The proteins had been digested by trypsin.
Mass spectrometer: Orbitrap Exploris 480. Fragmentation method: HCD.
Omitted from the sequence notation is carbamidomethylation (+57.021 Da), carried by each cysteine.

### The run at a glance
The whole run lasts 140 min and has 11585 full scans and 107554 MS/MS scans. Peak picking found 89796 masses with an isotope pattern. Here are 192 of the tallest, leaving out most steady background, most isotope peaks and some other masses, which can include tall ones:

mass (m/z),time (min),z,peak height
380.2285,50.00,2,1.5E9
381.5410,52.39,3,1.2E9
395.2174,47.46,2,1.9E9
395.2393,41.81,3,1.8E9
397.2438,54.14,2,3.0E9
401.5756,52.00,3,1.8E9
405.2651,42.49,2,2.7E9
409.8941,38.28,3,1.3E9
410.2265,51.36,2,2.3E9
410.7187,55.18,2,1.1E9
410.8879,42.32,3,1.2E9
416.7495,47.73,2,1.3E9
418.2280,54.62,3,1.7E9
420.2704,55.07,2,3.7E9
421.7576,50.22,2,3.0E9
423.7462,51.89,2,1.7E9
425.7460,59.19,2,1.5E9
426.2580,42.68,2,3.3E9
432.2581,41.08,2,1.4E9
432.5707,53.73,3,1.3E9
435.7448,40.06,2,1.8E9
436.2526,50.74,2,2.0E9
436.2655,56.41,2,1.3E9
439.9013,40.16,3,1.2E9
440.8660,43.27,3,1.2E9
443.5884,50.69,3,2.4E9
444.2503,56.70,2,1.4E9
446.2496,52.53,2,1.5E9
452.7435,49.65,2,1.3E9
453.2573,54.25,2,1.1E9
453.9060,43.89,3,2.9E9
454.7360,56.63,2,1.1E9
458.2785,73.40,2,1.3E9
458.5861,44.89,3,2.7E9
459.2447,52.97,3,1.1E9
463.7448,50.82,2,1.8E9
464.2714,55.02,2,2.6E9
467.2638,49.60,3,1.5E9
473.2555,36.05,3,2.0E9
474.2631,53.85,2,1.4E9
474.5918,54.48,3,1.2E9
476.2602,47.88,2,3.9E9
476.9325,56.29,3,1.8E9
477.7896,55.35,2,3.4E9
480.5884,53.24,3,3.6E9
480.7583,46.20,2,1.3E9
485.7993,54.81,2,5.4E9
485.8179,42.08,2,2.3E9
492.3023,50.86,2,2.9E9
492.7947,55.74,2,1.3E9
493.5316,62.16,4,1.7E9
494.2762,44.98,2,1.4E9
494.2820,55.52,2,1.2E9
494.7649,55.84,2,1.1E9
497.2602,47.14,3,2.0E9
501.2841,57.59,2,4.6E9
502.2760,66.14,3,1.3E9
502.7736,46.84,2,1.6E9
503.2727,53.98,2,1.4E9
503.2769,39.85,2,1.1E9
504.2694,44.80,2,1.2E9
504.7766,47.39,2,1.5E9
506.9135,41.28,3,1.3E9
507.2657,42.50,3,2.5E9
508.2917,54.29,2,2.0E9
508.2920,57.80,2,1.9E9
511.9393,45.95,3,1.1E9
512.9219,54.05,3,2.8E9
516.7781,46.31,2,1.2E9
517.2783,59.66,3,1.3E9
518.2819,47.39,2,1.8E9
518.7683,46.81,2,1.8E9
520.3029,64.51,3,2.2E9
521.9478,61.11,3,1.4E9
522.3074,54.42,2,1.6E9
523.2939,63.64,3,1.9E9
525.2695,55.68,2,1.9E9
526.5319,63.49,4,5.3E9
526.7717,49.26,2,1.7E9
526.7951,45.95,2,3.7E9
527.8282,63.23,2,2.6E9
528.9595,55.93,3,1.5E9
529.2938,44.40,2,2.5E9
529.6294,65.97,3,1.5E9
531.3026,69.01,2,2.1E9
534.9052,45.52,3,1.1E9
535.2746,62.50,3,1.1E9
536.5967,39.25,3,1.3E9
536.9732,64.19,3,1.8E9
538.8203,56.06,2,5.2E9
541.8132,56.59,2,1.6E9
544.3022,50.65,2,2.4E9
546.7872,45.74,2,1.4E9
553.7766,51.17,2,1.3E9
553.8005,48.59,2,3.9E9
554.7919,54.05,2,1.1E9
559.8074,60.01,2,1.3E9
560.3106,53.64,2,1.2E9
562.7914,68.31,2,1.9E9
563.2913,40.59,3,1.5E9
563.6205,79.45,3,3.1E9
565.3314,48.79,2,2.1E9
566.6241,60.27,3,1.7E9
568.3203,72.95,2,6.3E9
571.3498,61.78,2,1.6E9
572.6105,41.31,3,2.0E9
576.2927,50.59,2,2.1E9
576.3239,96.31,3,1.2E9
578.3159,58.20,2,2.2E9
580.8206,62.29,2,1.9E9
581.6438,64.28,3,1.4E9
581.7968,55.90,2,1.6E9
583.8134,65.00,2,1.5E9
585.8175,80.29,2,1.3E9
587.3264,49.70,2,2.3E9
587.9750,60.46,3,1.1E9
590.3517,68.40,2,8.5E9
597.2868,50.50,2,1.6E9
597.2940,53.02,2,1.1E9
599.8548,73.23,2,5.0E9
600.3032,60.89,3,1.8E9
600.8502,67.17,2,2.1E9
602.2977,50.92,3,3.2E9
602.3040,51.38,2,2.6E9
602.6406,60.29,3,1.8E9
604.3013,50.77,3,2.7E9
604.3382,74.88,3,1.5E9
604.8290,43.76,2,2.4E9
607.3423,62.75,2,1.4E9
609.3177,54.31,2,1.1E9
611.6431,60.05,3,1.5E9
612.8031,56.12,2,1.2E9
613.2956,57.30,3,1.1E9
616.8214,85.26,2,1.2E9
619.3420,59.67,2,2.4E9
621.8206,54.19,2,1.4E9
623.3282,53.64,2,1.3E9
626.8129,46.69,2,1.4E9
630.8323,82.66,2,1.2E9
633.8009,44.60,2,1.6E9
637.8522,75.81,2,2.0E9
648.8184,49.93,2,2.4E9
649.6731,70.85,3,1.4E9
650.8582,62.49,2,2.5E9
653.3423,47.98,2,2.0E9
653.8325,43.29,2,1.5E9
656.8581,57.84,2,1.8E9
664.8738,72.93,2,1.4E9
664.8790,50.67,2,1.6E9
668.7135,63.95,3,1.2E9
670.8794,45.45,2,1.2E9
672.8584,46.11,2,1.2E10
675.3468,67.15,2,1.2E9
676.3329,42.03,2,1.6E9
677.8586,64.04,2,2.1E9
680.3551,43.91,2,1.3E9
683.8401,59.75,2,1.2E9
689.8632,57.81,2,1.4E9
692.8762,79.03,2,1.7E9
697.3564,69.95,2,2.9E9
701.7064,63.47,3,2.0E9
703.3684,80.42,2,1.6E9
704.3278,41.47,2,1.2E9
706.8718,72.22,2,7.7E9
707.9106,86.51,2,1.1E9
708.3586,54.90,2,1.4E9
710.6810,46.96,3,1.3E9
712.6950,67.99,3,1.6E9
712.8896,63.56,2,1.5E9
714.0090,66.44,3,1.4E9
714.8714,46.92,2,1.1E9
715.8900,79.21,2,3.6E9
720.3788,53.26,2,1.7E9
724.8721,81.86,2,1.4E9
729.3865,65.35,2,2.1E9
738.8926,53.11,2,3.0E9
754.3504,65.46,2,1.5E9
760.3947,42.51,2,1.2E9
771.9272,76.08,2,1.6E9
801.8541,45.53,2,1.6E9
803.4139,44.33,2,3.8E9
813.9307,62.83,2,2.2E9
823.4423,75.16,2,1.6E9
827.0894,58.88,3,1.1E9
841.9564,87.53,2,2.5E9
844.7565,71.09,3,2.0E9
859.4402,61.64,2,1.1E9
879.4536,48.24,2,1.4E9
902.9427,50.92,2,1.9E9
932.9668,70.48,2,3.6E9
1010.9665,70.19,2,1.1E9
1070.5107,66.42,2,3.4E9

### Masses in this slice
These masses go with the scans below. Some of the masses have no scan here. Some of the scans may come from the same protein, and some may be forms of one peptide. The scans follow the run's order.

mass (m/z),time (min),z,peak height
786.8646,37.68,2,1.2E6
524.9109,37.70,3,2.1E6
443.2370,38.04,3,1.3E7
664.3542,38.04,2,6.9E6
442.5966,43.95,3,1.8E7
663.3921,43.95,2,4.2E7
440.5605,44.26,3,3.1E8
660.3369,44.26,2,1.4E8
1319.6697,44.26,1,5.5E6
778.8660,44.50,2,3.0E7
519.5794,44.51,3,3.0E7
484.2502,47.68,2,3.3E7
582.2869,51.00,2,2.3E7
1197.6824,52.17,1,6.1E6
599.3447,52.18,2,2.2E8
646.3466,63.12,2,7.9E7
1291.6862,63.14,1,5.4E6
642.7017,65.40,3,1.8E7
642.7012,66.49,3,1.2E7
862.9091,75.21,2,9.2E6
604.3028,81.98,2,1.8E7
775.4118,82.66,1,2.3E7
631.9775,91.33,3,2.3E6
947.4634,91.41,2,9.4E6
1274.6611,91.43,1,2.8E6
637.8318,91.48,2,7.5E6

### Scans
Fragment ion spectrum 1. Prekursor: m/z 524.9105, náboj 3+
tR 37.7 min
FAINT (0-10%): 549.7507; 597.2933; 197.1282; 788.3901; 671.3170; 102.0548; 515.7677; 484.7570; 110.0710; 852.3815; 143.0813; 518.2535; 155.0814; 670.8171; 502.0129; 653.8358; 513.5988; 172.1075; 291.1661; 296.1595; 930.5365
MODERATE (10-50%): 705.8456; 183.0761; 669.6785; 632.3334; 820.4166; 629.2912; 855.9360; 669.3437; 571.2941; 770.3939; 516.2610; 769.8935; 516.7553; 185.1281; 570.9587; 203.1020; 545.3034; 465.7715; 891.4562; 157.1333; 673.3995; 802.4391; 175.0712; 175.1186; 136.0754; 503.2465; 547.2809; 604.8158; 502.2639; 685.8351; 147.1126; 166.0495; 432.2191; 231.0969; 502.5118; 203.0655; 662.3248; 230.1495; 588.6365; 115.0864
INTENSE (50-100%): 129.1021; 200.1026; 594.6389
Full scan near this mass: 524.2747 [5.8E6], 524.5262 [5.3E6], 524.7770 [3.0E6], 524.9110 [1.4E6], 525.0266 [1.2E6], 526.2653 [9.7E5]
Putative peptide: DSLSM(ox)TQKYPDGSK - 90%
Source protein: Phosphoribosylformylglycinamidine synthase (purL, A0AAQ0RRG0, Bacteroides intestinalis)
Identified fragments: 129.10 [y1-H2O+], 136.08 [imm Y], 147.11 [y1+], 175.07 [a2+], 203.07 [b2+], 291.17 [y3+], 503.25 [y5+], 597.29 [y11-CH4SO++], 629.29 [y11++], 653.84 [y12-CH4SO++], 685.84 [y12++]

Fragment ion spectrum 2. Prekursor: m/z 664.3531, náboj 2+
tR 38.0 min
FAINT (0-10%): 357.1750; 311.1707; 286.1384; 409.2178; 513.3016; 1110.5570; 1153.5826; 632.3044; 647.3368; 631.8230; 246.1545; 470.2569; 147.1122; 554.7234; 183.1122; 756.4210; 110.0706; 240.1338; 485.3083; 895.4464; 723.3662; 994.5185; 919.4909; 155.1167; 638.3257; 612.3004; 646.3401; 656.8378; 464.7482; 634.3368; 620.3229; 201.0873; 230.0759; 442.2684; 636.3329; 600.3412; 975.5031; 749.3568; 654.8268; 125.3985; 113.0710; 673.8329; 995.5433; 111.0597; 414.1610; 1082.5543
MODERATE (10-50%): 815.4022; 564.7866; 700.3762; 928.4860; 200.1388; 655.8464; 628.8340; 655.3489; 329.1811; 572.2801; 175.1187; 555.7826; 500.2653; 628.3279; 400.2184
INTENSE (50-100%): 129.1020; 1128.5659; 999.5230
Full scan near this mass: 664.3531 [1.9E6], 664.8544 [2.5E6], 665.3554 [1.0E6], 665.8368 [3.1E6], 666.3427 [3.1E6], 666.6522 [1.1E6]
Putative peptide: AKEALDKYYAR - 99%
Source protein: Phosphoribosylformylglycinamidine synthase (purL, A0AAQ0RRG0, Bacteroides intestinalis)
Identified fragments: 175.12 [y1+], 183.11 [b2-NH3+], 200.14 [b2+], 201.09 [int. EA], 246.15 [y2+], 311.17 [b3-H2O+], 329.18 [b3+], 400.22 [b4+], 409.22 [y3+], 442.27 [int. KEAL], 464.75 [y7++], 485.31 [a5+], 500.27 [y8++], 513.30 [b5+], 555.78 [y9-H2O++], 564.79 [y9++], 572.28 [y4+], 620.32 [y10-NH3++], 628.33 [b6+], 628.83 [y10++], 655.35 [precursor-H2O++], 655.85 [precursor-H2O++ iso1], 700.38 [y5+], 756.42 [b7+], 815.40 [y6+], 919.49 [b8+], 928.49 [y7+], 999.52 [y8+], 1082.55 [b9+], 1110.56 [y9-H2O+], 1128.57 [y9+], 1153.58 [b10+]

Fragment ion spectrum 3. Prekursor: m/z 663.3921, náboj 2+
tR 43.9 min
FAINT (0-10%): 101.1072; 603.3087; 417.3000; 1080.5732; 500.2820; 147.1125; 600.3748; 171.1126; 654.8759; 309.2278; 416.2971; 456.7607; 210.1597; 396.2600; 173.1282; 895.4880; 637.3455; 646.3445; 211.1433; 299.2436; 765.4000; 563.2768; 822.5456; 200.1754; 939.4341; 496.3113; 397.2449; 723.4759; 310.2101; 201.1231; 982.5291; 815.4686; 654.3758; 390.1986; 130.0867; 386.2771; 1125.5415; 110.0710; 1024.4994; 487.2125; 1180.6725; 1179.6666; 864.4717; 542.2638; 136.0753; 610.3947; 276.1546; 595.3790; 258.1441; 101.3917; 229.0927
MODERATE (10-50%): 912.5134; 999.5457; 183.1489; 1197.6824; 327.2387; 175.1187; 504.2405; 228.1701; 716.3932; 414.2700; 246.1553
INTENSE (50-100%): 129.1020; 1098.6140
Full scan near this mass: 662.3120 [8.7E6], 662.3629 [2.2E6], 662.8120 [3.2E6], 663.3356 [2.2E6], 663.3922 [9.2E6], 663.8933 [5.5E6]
Putative peptide: KVVSPVLVNNEK - 99%
Source protein: Phosphoribosylformylglycinamidine synthase (purL, A0AAQ0RRG0, Bacteroides intestinalis)
Identified fragments: 101.11 [a1+], 129.10 [y1-H2O+], 130.09 [y1-NH3+], 147.11 [y1+], 200.18 [a2+], 210.16 [b2-H2O+], 211.14 [b2-NH3+], 228.17 [b2+], 229.09 [int. NN], 258.14 [y2-H2O+], 276.15 [y2+], 299.24 [a3+], 309.23 [b3-H2O+], 310.21 [b3-NH3+], 327.24 [b3+], 386.28 [a4+], 390.20 [y3+], 396.26 [b4-H2O+], 397.24 [b4-NH3+], 414.27 [b4+], 456.76 [y8++], 487.21 [y4-NH3+], 504.24 [y4+], 603.31 [y5+], 610.39 [b6+], 654.88 [precursor-NH3++], 716.39 [y6+], 723.48 [b7+], 815.47 [y7+], 822.55 [b8+], 895.49 [y8-NH3+], 912.51 [y8+], 999.55 [y9+], 1098.61 [y10+], 1179.67 [b11+], 1180.67 [b11+ iso1], 1197.68 [y11+]
Likely co-fragmented peptide: SLTCVQHPLDR [z=2] - 175.12 [y1+], 201.12 [b2+], 500.28 [y4+], 637.35 [y5+], 765.40 [y6+], 864.47 [y7+], 1024.50 [y8+], 1125.54 [y9+]

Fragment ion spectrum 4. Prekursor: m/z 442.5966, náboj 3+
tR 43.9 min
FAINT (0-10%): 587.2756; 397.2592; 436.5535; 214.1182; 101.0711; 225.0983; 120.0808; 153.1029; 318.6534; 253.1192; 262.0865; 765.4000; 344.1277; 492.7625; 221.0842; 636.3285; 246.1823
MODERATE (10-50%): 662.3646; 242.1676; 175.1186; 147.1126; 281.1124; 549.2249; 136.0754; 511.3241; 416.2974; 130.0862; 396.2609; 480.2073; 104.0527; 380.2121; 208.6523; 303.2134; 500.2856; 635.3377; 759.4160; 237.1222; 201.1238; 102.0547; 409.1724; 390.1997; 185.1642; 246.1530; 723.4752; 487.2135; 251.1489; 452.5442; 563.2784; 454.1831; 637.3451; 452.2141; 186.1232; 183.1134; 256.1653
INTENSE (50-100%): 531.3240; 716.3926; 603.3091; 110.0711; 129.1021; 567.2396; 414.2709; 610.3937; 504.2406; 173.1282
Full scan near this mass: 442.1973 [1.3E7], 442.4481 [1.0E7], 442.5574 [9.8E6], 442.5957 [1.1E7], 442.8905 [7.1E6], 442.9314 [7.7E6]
Same neutral mass as scan 3, at another charge and at about the same time. Shared peaks include that scan's b4+, b6+, b7+, y1+, y3+, y4+, y5+ and y6+.
Putative peptide: KVVSPVLVNNEK - 99%
Source protein: Phosphoribosylformylglycinamidine synthase (purL, A0AAQ0RRG0, Bacteroides intestinalis)
Identified fragments: 102.05 [imm E], 129.10 [y1-H2O+], 130.09 [y1-NH3+], 147.11 [y1+], 256.17 [b5++], 390.20 [y3+], 396.26 [b4-H2O+], 414.27 [b4+], 487.21 [y4-NH3+], 504.24 [y4+], 511.32 [b5+], 603.31 [y5+], 610.39 [b6+], 716.39 [y6+], 723.48 [b7+]

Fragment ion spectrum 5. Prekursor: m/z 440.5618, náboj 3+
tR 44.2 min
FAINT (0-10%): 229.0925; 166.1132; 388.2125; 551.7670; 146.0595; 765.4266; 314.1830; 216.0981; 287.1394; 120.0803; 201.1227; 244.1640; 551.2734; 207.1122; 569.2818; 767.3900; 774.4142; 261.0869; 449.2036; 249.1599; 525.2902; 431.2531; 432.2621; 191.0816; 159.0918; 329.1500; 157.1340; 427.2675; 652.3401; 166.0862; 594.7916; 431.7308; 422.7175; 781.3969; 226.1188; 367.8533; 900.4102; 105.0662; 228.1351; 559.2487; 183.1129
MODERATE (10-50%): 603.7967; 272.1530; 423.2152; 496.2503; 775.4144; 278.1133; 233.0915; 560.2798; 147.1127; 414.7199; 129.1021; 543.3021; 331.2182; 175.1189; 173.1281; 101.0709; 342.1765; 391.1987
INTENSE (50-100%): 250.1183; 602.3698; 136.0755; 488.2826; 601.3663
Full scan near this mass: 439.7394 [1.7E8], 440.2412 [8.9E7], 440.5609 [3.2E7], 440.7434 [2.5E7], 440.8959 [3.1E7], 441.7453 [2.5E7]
Putative peptide: LSQYGIDPDRR - 99%
Source protein: Phosphoribosylformylglycinamidine synthase (purL, A0AAQ0RRG0, Bacteroides intestinalis)
Identified fragments: 101.07 [imm Q], 136.08 [imm Y], 166.11 [y2++], 173.13 [a2+], 175.12 [y1+], 183.11 [b2-H2O+], 201.12 [b2+], 272.15 [y4++], 331.22 [y2+], 414.72 [y7++], 449.20 [int. YGID], 496.25 [y8++], 525.29 [y4-H2O+], 543.30 [y4+], 551.27 [y9-H2O++], 551.77 [y9-NH3++], 560.28 [y9++], 594.79 [y10-H2O++], 603.80 [y10++]

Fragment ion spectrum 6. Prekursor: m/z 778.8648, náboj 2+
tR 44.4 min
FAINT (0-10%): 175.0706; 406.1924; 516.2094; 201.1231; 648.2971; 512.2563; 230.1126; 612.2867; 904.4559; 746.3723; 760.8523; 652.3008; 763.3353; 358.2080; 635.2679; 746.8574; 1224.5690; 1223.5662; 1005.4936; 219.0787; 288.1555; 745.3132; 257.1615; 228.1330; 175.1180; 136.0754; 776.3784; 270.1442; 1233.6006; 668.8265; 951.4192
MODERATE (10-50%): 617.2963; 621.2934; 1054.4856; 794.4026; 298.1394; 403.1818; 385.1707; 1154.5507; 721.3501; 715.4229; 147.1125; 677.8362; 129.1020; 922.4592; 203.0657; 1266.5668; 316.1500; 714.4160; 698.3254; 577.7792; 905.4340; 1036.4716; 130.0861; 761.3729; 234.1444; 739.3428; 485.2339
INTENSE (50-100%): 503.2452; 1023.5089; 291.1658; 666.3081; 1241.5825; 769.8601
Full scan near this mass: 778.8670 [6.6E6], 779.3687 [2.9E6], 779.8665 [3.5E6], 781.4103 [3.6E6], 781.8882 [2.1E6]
Compared with scan 1, the neutral mass is about 15.99 Da lighter. Recurring here: scan 1's b2+, y1+, y3+ and y5+. Shifted by that mass, divided by the ion's charge: that scan's y11++ to 621.29, y12++ to 677.84.
Putative peptide: DSLSMTQKYPDGSK - 99%
Source protein: Phosphoribosylformylglycinamidine synthase (purL, A0AAQ0RRG0, Bacteroides intestinalis)
Identified fragments: 129.10 [y1-H2O+], 130.09 [y1-NH3+], 136.08 [imm Y], 147.11 [y1+], 175.07 [a2+], 201.12 [int. SL], 203.07 [b2+], 219.08 [int. SM], 230.11 [int. TQ], 234.14 [y2+], 257.16 [int. QK], 288.16 [a3+], 291.17 [y3+], 298.14 [b3-H2O+], 316.15 [b3+], 358.21 [int. TQK], 385.17 [b4-H2O+], 403.18 [b4+], 406.19 [y4+], 485.23 [y5-H2O+], 503.25 [y5+], 512.26 [y9++], 516.21 [b5-H2O+], 577.78 [y10++], 612.29 [y11-H2O++], 621.29 [y11++], 635.27 [b6+], 648.30 [y6-H2O+], 666.31 [y6+], 668.83 [y12-H2O++], 677.84 [y12++], 721.35 [y13++], 745.31 [b7-H2O+], 769.86 [precursor-H2O++], 794.40 [y7+], 904.46 [y8-H2O+], 905.43 [y8-NH3+], 922.46 [y8+], 1005.49 [y9-H2O+], 1023.51 [y9+], 1036.47 [b9-H2O+], 1054.49 [b9+], 1154.55 [y10+], 1223.57 [y11-H2O+], 1224.57 [y11-H2O+ iso1], 1241.58 [y11+], 1266.57 [b11+]

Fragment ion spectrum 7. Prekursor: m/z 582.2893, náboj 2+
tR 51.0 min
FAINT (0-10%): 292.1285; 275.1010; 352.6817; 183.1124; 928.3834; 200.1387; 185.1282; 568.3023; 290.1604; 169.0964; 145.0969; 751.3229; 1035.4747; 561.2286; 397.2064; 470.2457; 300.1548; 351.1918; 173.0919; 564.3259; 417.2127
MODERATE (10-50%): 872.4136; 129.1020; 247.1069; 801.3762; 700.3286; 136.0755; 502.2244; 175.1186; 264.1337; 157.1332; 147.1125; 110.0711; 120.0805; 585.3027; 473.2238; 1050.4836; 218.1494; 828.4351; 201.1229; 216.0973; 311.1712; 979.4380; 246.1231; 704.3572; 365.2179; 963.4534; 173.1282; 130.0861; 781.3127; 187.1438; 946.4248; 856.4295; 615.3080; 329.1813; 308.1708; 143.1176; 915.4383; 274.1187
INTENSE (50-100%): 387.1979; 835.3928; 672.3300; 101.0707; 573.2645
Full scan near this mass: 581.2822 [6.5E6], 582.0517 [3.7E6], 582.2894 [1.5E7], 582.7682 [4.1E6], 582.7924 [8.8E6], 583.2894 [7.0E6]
Relative to scan 5, this peptide measures about 156.10 Da lighter. The peaks in common include scan 5's b2+ and y1+. Shifted by that mass: that scan's y4+ to 387.20 (y3+ here).
Putative peptide: LSQYGIDPDR - 99%
Source protein: Phosphoribosylformylglycinamidine synthase (purL, A0AAQ0RRG0, Bacteroides intestinalis)
Identified fragments: 101.07 [imm Q], 136.08 [imm Y], 173.13 [a2+], 175.12 [y1+], 183.11 [b2-H2O+], 201.12 [b2+], 311.17 [b3-H2O+], 329.18 [b3+], 387.20 [y3+], 473.22 [y8-H2O++], 502.22 [y4+], 615.31 [y5+], 672.33 [y6+], 835.39 [y7+], 946.42 [y8-NH3+], 963.45 [y8+], 1050.48 [y9+]
Likely co-fragmented peptide: QYATDGYFAK [z=2] - 147.11 [y1+], 218.15 [y2+], 292.13 [b2+], 365.22 [y3+], 585.30 [y5+], 700.33 [y6+], 801.38 [y7+], 872.41 [y8+], 1035.47 [y9+]

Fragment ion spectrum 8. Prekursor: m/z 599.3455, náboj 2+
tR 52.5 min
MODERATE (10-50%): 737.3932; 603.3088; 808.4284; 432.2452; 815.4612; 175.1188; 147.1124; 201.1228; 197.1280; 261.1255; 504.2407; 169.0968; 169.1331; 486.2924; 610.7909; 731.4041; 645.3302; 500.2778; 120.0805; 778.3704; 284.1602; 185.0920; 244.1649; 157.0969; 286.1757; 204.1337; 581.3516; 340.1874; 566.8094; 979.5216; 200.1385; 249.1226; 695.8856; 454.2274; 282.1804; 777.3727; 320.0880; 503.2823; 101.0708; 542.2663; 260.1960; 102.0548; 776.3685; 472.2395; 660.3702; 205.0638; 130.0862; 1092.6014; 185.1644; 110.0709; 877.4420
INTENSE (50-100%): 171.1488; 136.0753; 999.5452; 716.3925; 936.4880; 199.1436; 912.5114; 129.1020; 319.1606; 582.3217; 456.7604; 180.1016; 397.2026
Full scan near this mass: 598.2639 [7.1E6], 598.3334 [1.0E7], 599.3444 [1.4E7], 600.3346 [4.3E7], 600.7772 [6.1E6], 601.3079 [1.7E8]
Compared with scan 4, the neutral mass is about 128.09 Da lighter. Recurring here: scan 4's y1+, y4+, y5+ and y6+. Moved by the same mass: scan 4's b4+ to 286.18 (b3+ here).
Putative peptide: VVSPVLVNNEK - 99%
Source protein: Phosphoribosylformylglycinamidine synthase (purL, A0AAQ0RRG0, Bacteroides intestinalis)
Identified fragments: 102.05 [imm E], 129.10 [y1-H2O+], 130.09 [y1-NH3+], 147.11 [y1+], 171.15 [a2+], 199.14 [b2+], 284.16 [int. VSP], 286.18 [b3+], 456.76 [y8++], 500.28 [y9++], 504.24 [y4+], 603.31 [y5+], 716.39 [y6+], 815.46 [y7+], 912.51 [y8+], 999.55 [y9+]

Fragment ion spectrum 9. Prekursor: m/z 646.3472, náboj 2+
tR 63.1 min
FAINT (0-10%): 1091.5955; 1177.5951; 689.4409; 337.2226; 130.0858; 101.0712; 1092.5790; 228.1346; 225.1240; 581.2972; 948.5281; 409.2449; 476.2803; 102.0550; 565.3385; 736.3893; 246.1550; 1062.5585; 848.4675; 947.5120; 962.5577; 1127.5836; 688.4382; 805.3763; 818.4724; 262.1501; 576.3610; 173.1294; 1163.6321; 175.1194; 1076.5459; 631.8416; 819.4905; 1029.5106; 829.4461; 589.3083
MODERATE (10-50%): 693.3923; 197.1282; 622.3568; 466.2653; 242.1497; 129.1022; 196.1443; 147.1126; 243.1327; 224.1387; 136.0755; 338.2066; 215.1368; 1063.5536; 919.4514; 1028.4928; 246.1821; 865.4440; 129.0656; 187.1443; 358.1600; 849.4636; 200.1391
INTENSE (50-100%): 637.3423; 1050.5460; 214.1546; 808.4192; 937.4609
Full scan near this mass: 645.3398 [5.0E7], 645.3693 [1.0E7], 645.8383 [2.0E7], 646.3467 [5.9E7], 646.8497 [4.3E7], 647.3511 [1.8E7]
Putative peptide: QILEDAGVGYVK - 99%
Source protein: Phosphoribosylformylglycinamidine synthase (purL, A0AAQ0RRG0, Bacteroides intestinalis)
Identified fragments: 101.07 [a1+], 102.06 [imm E], 129.07 [int. AG], 129.10 [y1-H2O+], 130.09 [y1-NH3+], 136.08 [imm Y], 147.11 [y1+], 214.15 [a2+], 215.14 [int. LE-CO], 224.14 [b2-H2O+], 225.12 [b2-NH3+], 228.13 [int. AGV], 242.15 [b2+], 243.13 [int. LE], 246.18 [y2+], 337.22 [b3-H2O+], 338.21 [b3-NH3+], 358.16 [int. LED], 409.24 [y3+], 466.27 [y4+], 565.34 [y5+], 581.30 [b5-H2O+], 622.36 [y6+], 637.34 [precursor-H2O++], 693.39 [y7+], 808.42 [y8+], 865.44 [b9-H2O+], 919.45 [y9-H2O+], 937.46 [y9+], 1050.55 [y10+], 1163.63 [y11+]

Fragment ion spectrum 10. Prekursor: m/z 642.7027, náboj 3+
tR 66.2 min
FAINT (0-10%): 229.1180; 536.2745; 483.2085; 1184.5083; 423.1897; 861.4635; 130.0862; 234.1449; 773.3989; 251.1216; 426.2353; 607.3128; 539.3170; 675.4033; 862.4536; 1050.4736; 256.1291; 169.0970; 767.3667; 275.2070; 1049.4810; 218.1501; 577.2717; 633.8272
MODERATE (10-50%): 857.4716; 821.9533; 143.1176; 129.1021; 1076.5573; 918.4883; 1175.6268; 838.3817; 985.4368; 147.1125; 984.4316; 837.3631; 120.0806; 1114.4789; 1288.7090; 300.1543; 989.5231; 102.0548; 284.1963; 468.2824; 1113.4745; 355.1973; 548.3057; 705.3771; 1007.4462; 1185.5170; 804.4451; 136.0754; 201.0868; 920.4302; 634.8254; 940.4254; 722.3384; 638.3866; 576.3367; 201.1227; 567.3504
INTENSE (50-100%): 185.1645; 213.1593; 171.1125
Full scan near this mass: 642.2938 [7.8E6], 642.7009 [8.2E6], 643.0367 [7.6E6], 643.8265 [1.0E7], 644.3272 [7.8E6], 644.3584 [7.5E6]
Putative peptide: VIAPGTVIVSAGGEVSDVKK - 99%
Source protein: Phosphoribosylformylglycinamidine synthase (purL, A0AAQ0RRG0, Bacteroides intestinalis)
Identified fragments: 102.05 [imm E], 129.10 [y1-H2O+], 130.09 [y1-NH3+], 147.11 [y1+], 169.10 [int. AP], 185.16 [a2+], 201.12 [int. TV], 213.16 [b2+], 229.12 [int. EV], 256.13 [int. PGT], 275.21 [y2+], 284.20 [b3+], 355.20 [int. PGTV], 468.28 [int. PGTVI], 539.32 [b6+], 548.31 [y17+++], 567.35 [int. PGTVIV], 576.34 [y5+], 638.39 [b7+], 675.40 [y6+], 804.45 [y7+], 821.95 [y17++], 857.47 [y18++], 861.46 [y8+], 918.49 [y9+], 989.52 [y10+], 1076.56 [y11+], 1175.63 [y12+], 1288.71 [y13+]
Likely co-fragmented peptide: VAEFDDALM(ox)EK [z=2] - 171.11 [b2+], 300.15 [b3+], 423.19 [y3+], 536.27 [y4+], 607.31 [y5+], 722.34 [y6+], 837.36 [y7+], 984.43 [y8+], 1113.47 [y9+], 1184.51 [y10+]

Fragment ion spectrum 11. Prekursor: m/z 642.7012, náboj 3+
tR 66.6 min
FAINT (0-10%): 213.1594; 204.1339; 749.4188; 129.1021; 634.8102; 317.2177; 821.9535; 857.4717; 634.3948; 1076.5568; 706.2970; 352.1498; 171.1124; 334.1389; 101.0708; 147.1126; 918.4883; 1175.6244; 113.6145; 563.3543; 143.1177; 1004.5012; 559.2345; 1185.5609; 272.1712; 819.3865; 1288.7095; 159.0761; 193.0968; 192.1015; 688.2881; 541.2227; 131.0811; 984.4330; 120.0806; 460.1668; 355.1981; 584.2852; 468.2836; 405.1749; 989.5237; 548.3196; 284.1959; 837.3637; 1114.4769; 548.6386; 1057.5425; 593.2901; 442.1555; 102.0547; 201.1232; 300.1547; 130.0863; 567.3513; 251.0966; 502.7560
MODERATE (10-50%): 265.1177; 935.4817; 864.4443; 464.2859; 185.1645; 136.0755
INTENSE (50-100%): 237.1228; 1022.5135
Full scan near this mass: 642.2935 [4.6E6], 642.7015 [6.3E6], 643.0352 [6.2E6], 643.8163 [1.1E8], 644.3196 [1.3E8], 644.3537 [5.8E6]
Same precursor as scan 10 and at about the same time. Shared peaks include that scan's y1+, y9+, y10+, y11+, y12+, y13+, y17++ and y18++.
Putative peptide: VIAPGTVIVSAGGEVSDVKK - 90%
Source protein: Phosphoribosylformylglycinamidine synthase (purL, A0AAQ0RRG0, Bacteroides intestinalis)
Identified fragments: 102.05 [imm E], 129.10 [y1-H2O+], 130.09 [y1-NH3+], 147.11 [y1+], 185.16 [a2+], 213.16 [b2+], 284.20 [b3+], 821.95 [y17++], 857.47 [y18++], 918.49 [y9+], 989.52 [y10+], 1076.56 [y11+], 1175.62 [y12+], 1288.71 [y13+]

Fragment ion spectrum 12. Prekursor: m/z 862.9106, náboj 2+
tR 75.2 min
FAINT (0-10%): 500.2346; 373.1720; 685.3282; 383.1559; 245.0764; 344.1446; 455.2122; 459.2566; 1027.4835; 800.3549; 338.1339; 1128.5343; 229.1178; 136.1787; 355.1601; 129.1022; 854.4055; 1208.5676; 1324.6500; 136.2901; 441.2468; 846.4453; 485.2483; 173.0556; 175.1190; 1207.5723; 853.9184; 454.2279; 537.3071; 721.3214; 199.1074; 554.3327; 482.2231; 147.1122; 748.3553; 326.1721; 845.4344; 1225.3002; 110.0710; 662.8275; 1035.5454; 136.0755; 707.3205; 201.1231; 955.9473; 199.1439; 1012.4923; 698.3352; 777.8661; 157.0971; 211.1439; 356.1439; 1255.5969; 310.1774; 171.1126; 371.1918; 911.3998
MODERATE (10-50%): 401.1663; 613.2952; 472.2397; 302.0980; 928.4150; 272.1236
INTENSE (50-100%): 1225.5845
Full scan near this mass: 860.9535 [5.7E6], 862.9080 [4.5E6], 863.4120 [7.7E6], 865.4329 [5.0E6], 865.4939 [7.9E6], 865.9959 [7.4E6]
Putative peptide: VGDEVPTVQDAEYFR - 99%
Source protein: Phosphoribosylformylglycinamidine synthase (purL, A0AAQ0RRG0, Bacteroides intestinalis)
Identified fragments: 129.10 [a2+], 136.08 [imm Y], 157.10 [b2+], 171.11 [int. PT-CO], 173.06 [int. GD], 175.12 [y1+], 199.11 [int. PT], 201.12 [int. TV], 229.12 [int. EV], 245.08 [int. DE], 272.12 [b3+], 302.10 [int. GDE], 326.17 [int. EVP], 344.14 [int. DEV], 373.17 [a4+], 383.16 [b4-H2O+], 401.17 [b4+], 472.24 [a5+], 482.22 [b5-H2O+], 485.25 [y3+], 500.23 [b5+], 613.30 [y10++], 662.83 [y11++], 685.33 [y5+], 698.34 [b7+], 800.35 [y6+], 928.42 [y7+], 1027.48 [y8+], 1128.53 [y9+], 1207.57 [y10-H2O+], 1208.57 [y10-NH3+], 1225.58 [y10+], 1324.65 [y11+]

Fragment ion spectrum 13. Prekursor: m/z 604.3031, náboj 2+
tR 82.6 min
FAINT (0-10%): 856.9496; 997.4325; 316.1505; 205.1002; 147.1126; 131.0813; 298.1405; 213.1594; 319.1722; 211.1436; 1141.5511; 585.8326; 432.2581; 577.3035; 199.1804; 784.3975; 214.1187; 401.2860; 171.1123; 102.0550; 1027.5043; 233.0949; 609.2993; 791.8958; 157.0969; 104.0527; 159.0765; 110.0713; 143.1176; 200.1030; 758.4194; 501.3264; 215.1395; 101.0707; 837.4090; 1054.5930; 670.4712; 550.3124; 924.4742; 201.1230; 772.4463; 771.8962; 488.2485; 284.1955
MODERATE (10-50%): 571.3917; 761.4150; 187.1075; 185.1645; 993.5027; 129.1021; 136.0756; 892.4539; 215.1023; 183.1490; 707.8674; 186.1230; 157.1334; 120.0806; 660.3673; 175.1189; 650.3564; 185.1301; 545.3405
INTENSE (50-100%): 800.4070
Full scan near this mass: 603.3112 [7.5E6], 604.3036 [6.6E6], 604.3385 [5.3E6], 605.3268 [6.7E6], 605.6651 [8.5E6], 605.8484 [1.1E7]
Putative peptide: DVTMTDLISGR - 99%
Source protein: Phosphoribosylformylglycinamidine synthase (purL, A0AAQ0RRG0, Bacteroides intestinalis)
Identified fragments: 104.05 [imm M], 175.12 [y1+], 187.11 [a2+], 215.10 [b2+], 298.14 [b3-H2O+], 316.15 [b3+], 319.17 [y3+], 432.26 [y4+], 488.25 [y9-H2O++], 545.34 [y5+], 660.37 [y6+], 761.42 [y7+], 892.45 [y8+], 993.50 [y9+]

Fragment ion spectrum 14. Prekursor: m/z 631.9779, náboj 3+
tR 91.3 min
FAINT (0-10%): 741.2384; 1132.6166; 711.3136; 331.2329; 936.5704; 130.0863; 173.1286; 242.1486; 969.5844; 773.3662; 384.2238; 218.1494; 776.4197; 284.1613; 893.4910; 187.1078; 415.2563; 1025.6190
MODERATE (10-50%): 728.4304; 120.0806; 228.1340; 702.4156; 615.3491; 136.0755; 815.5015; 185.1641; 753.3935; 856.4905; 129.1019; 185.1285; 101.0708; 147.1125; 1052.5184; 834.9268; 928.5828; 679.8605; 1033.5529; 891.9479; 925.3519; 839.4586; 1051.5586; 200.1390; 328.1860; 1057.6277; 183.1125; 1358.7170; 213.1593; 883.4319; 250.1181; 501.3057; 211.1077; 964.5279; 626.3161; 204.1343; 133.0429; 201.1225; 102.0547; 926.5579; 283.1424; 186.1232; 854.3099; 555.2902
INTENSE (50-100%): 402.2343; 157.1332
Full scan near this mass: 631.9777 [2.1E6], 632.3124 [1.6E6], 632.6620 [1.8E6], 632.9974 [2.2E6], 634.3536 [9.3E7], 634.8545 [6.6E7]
Putative peptide: ALSDFCCALQINVPTGK - 99%
Source protein: Phosphoribosylformylglycinamidine synthase (purL, A0AAQ0RRG0, Bacteroides intestinalis)
Identified fragments: 101.07 [imm Q], 120.08 [imm F], 129.10 [y1-H2O+], 130.09 [y1-NH3+], 133.04 [imm C(cam)], 147.11 [y1+], 157.13 [a2+], 185.13 [b2+], 186.12 [y2-H2O+], 187.11 [y2-NH3+], 204.13 [y2+], 242.15 [y5-H2O++], 384.22 [y4-H2O+], 402.23 [y4+], 501.31 [y5+], 615.35 [y6+], 728.43 [y7+], 839.46 [y8-NH3+], 854.31 [b7+], 856.49 [y8+], 925.35 [b8+], 969.58 [y9+]
Likely co-fragmented peptide: INYFDDAELIAEQVKK [z=3] - 228.13 [b2+], 702.42 [y6+], 815.50 [y7+], 928.58 [y8+], 1057.63 [y9+], 1358.72 [y12+]

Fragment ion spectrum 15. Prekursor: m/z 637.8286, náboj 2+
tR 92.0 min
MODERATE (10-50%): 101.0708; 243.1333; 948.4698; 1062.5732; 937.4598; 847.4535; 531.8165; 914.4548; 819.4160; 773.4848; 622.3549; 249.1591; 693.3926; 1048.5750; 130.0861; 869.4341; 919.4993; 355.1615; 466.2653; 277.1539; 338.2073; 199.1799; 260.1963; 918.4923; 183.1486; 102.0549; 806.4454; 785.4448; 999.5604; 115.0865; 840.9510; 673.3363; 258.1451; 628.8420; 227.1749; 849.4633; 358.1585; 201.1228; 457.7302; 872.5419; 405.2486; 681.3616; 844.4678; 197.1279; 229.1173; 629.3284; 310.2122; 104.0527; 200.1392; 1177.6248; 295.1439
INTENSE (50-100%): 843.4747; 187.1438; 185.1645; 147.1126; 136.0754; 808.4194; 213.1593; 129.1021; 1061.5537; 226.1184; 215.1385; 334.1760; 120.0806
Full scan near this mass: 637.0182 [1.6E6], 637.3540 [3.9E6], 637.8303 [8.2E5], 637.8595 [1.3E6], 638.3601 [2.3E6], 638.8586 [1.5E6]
Compared with scan 9, the neutral mass is about 17.04 Da lighter. Recurring here: scan 9's y1+, y4+, y6+, y7+, y8+ and y9+.
Putative peptide: (pyro)-QILEDAGVGYVK - 90%
Source protein: Phosphoribosylformylglycinamidine synthase (purL, A0AAQ0RRG0, Bacteroides intestinalis)
Identified fragments: 101.07 [imm Q], 102.05 [imm E], 129.10 [y1-H2O+], 130.09 [y1-NH3+], 136.08 [imm Y], 147.11 [y1+], 197.13 [a2+], 310.21 [a3+], 338.21 [b3+], 358.16 [int. LED], 466.27 [y4+], 622.35 [y6+], 693.39 [y7+], 808.42 [y8+], 937.46 [y9+]

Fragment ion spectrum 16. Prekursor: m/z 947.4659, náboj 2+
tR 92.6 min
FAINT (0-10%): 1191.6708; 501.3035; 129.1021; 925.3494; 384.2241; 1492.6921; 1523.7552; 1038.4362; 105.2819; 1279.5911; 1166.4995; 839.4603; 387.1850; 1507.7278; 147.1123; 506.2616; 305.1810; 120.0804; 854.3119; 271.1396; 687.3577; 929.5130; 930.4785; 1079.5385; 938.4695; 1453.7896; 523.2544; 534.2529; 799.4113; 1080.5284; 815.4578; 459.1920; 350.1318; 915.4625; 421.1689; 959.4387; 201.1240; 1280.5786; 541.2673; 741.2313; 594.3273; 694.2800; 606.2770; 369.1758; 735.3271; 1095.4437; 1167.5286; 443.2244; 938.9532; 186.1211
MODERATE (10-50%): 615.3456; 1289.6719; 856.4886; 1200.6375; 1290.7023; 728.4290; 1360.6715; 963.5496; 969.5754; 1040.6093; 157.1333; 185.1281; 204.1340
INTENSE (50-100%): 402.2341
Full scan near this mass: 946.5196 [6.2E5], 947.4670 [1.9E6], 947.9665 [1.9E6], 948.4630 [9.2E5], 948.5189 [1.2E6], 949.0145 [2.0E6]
Same neutral mass as scan 14, at another charge. The peaks in common include that scan's y1+, y2+, y4+, y5+, y6+, y7+, y8+ and y9+.
Putative peptide: ALSDFCCALQINVPTGK - 99%
Source protein: Phosphoribosylformylglycinamidine synthase (purL, A0AAQ0RRG0, Bacteroides intestinalis)
Identified fragments: 120.08 [imm F], 129.10 [y1-H2O+], 147.11 [y1+], 157.13 [a2+], 185.13 [b2+], 201.12 [int. LS], 204.13 [y2+], 305.18 [y3+], 350.13 [int. SDF], 369.18 [b4-H2O+], 384.22 [y4-H2O+], 387.19 [b4+], 402.23 [y4+], 501.30 [y5+], 506.26 [a5+], 534.25 [b5+], 615.35 [y6+], 694.28 [b6+], 728.43 [y7+], 839.46 [y8-NH3+], 854.31 [b7+], 856.49 [y8+], 925.35 [b8+], 938.95 [precursor-NH3++], 969.58 [y9+], 1038.44 [b9+], 1040.61 [y10+], 1166.50 [b10+], 1200.64 [y11+], 1279.59 [b11+], 1360.67 [y12+], 1492.69 [b13+], 1507.73 [y13+]

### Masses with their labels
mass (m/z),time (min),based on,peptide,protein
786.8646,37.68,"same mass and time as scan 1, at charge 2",DSLSM(ox)TQKYPDGSK,purL
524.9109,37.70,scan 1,DSLSM(ox)TQKYPDGSK,purL
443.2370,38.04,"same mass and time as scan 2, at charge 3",AKEALDKYYAR,purL
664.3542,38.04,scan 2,AKEALDKYYAR,purL
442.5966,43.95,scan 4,KVVSPVLVNNEK,purL
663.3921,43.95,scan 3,KVVSPVLVNNEK,purL
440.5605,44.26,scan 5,LSQYGIDPDRR,purL
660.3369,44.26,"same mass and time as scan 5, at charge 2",LSQYGIDPDRR,purL
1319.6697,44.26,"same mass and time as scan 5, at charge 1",LSQYGIDPDRR,purL
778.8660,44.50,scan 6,DSLSMTQKYPDGSK,purL
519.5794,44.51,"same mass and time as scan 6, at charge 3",DSLSMTQKYPDGSK,purL
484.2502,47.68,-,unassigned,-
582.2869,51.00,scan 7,LSQYGIDPDR,purL
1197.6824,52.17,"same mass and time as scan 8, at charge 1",VVSPVLVNNEK,purL
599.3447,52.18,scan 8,VVSPVLVNNEK,purL
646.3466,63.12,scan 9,QILEDAGVGYVK,purL
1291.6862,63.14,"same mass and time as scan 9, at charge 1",QILEDAGVGYVK,purL
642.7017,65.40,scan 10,VIAPGTVIVSAGGEVSDVKK,purL
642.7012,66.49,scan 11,VIAPGTVIVSAGGEVSDVKK,purL
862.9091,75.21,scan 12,VGDEVPTVQDAEYFR,purL
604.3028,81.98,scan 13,DVTMTDLISGR,purL
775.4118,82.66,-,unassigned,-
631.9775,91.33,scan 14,ALSDFCCALQINVPTGK,purL
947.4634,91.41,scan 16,ALSDFCCALQINVPTGK,purL
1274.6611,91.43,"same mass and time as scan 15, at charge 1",(pyro)-QILEDAGVGYVK,purL
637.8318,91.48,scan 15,(pyro)-QILEDAGVGYVK,purL

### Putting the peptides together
- Scans 1, 2, 3, 4, 5, 6, 7, 8, 9, 10, 11, 12, 13, 14, 15 and 16: 11 peptides of Phosphoribosylformylglycinamidine synthase (purL, A0AAQ0RRG0, Bacteroides intestinalis). These scans cover residues 706-767, 794-808, 887-898, 969-979, 1013-1023 and 1060-1070 of its 1234 residues.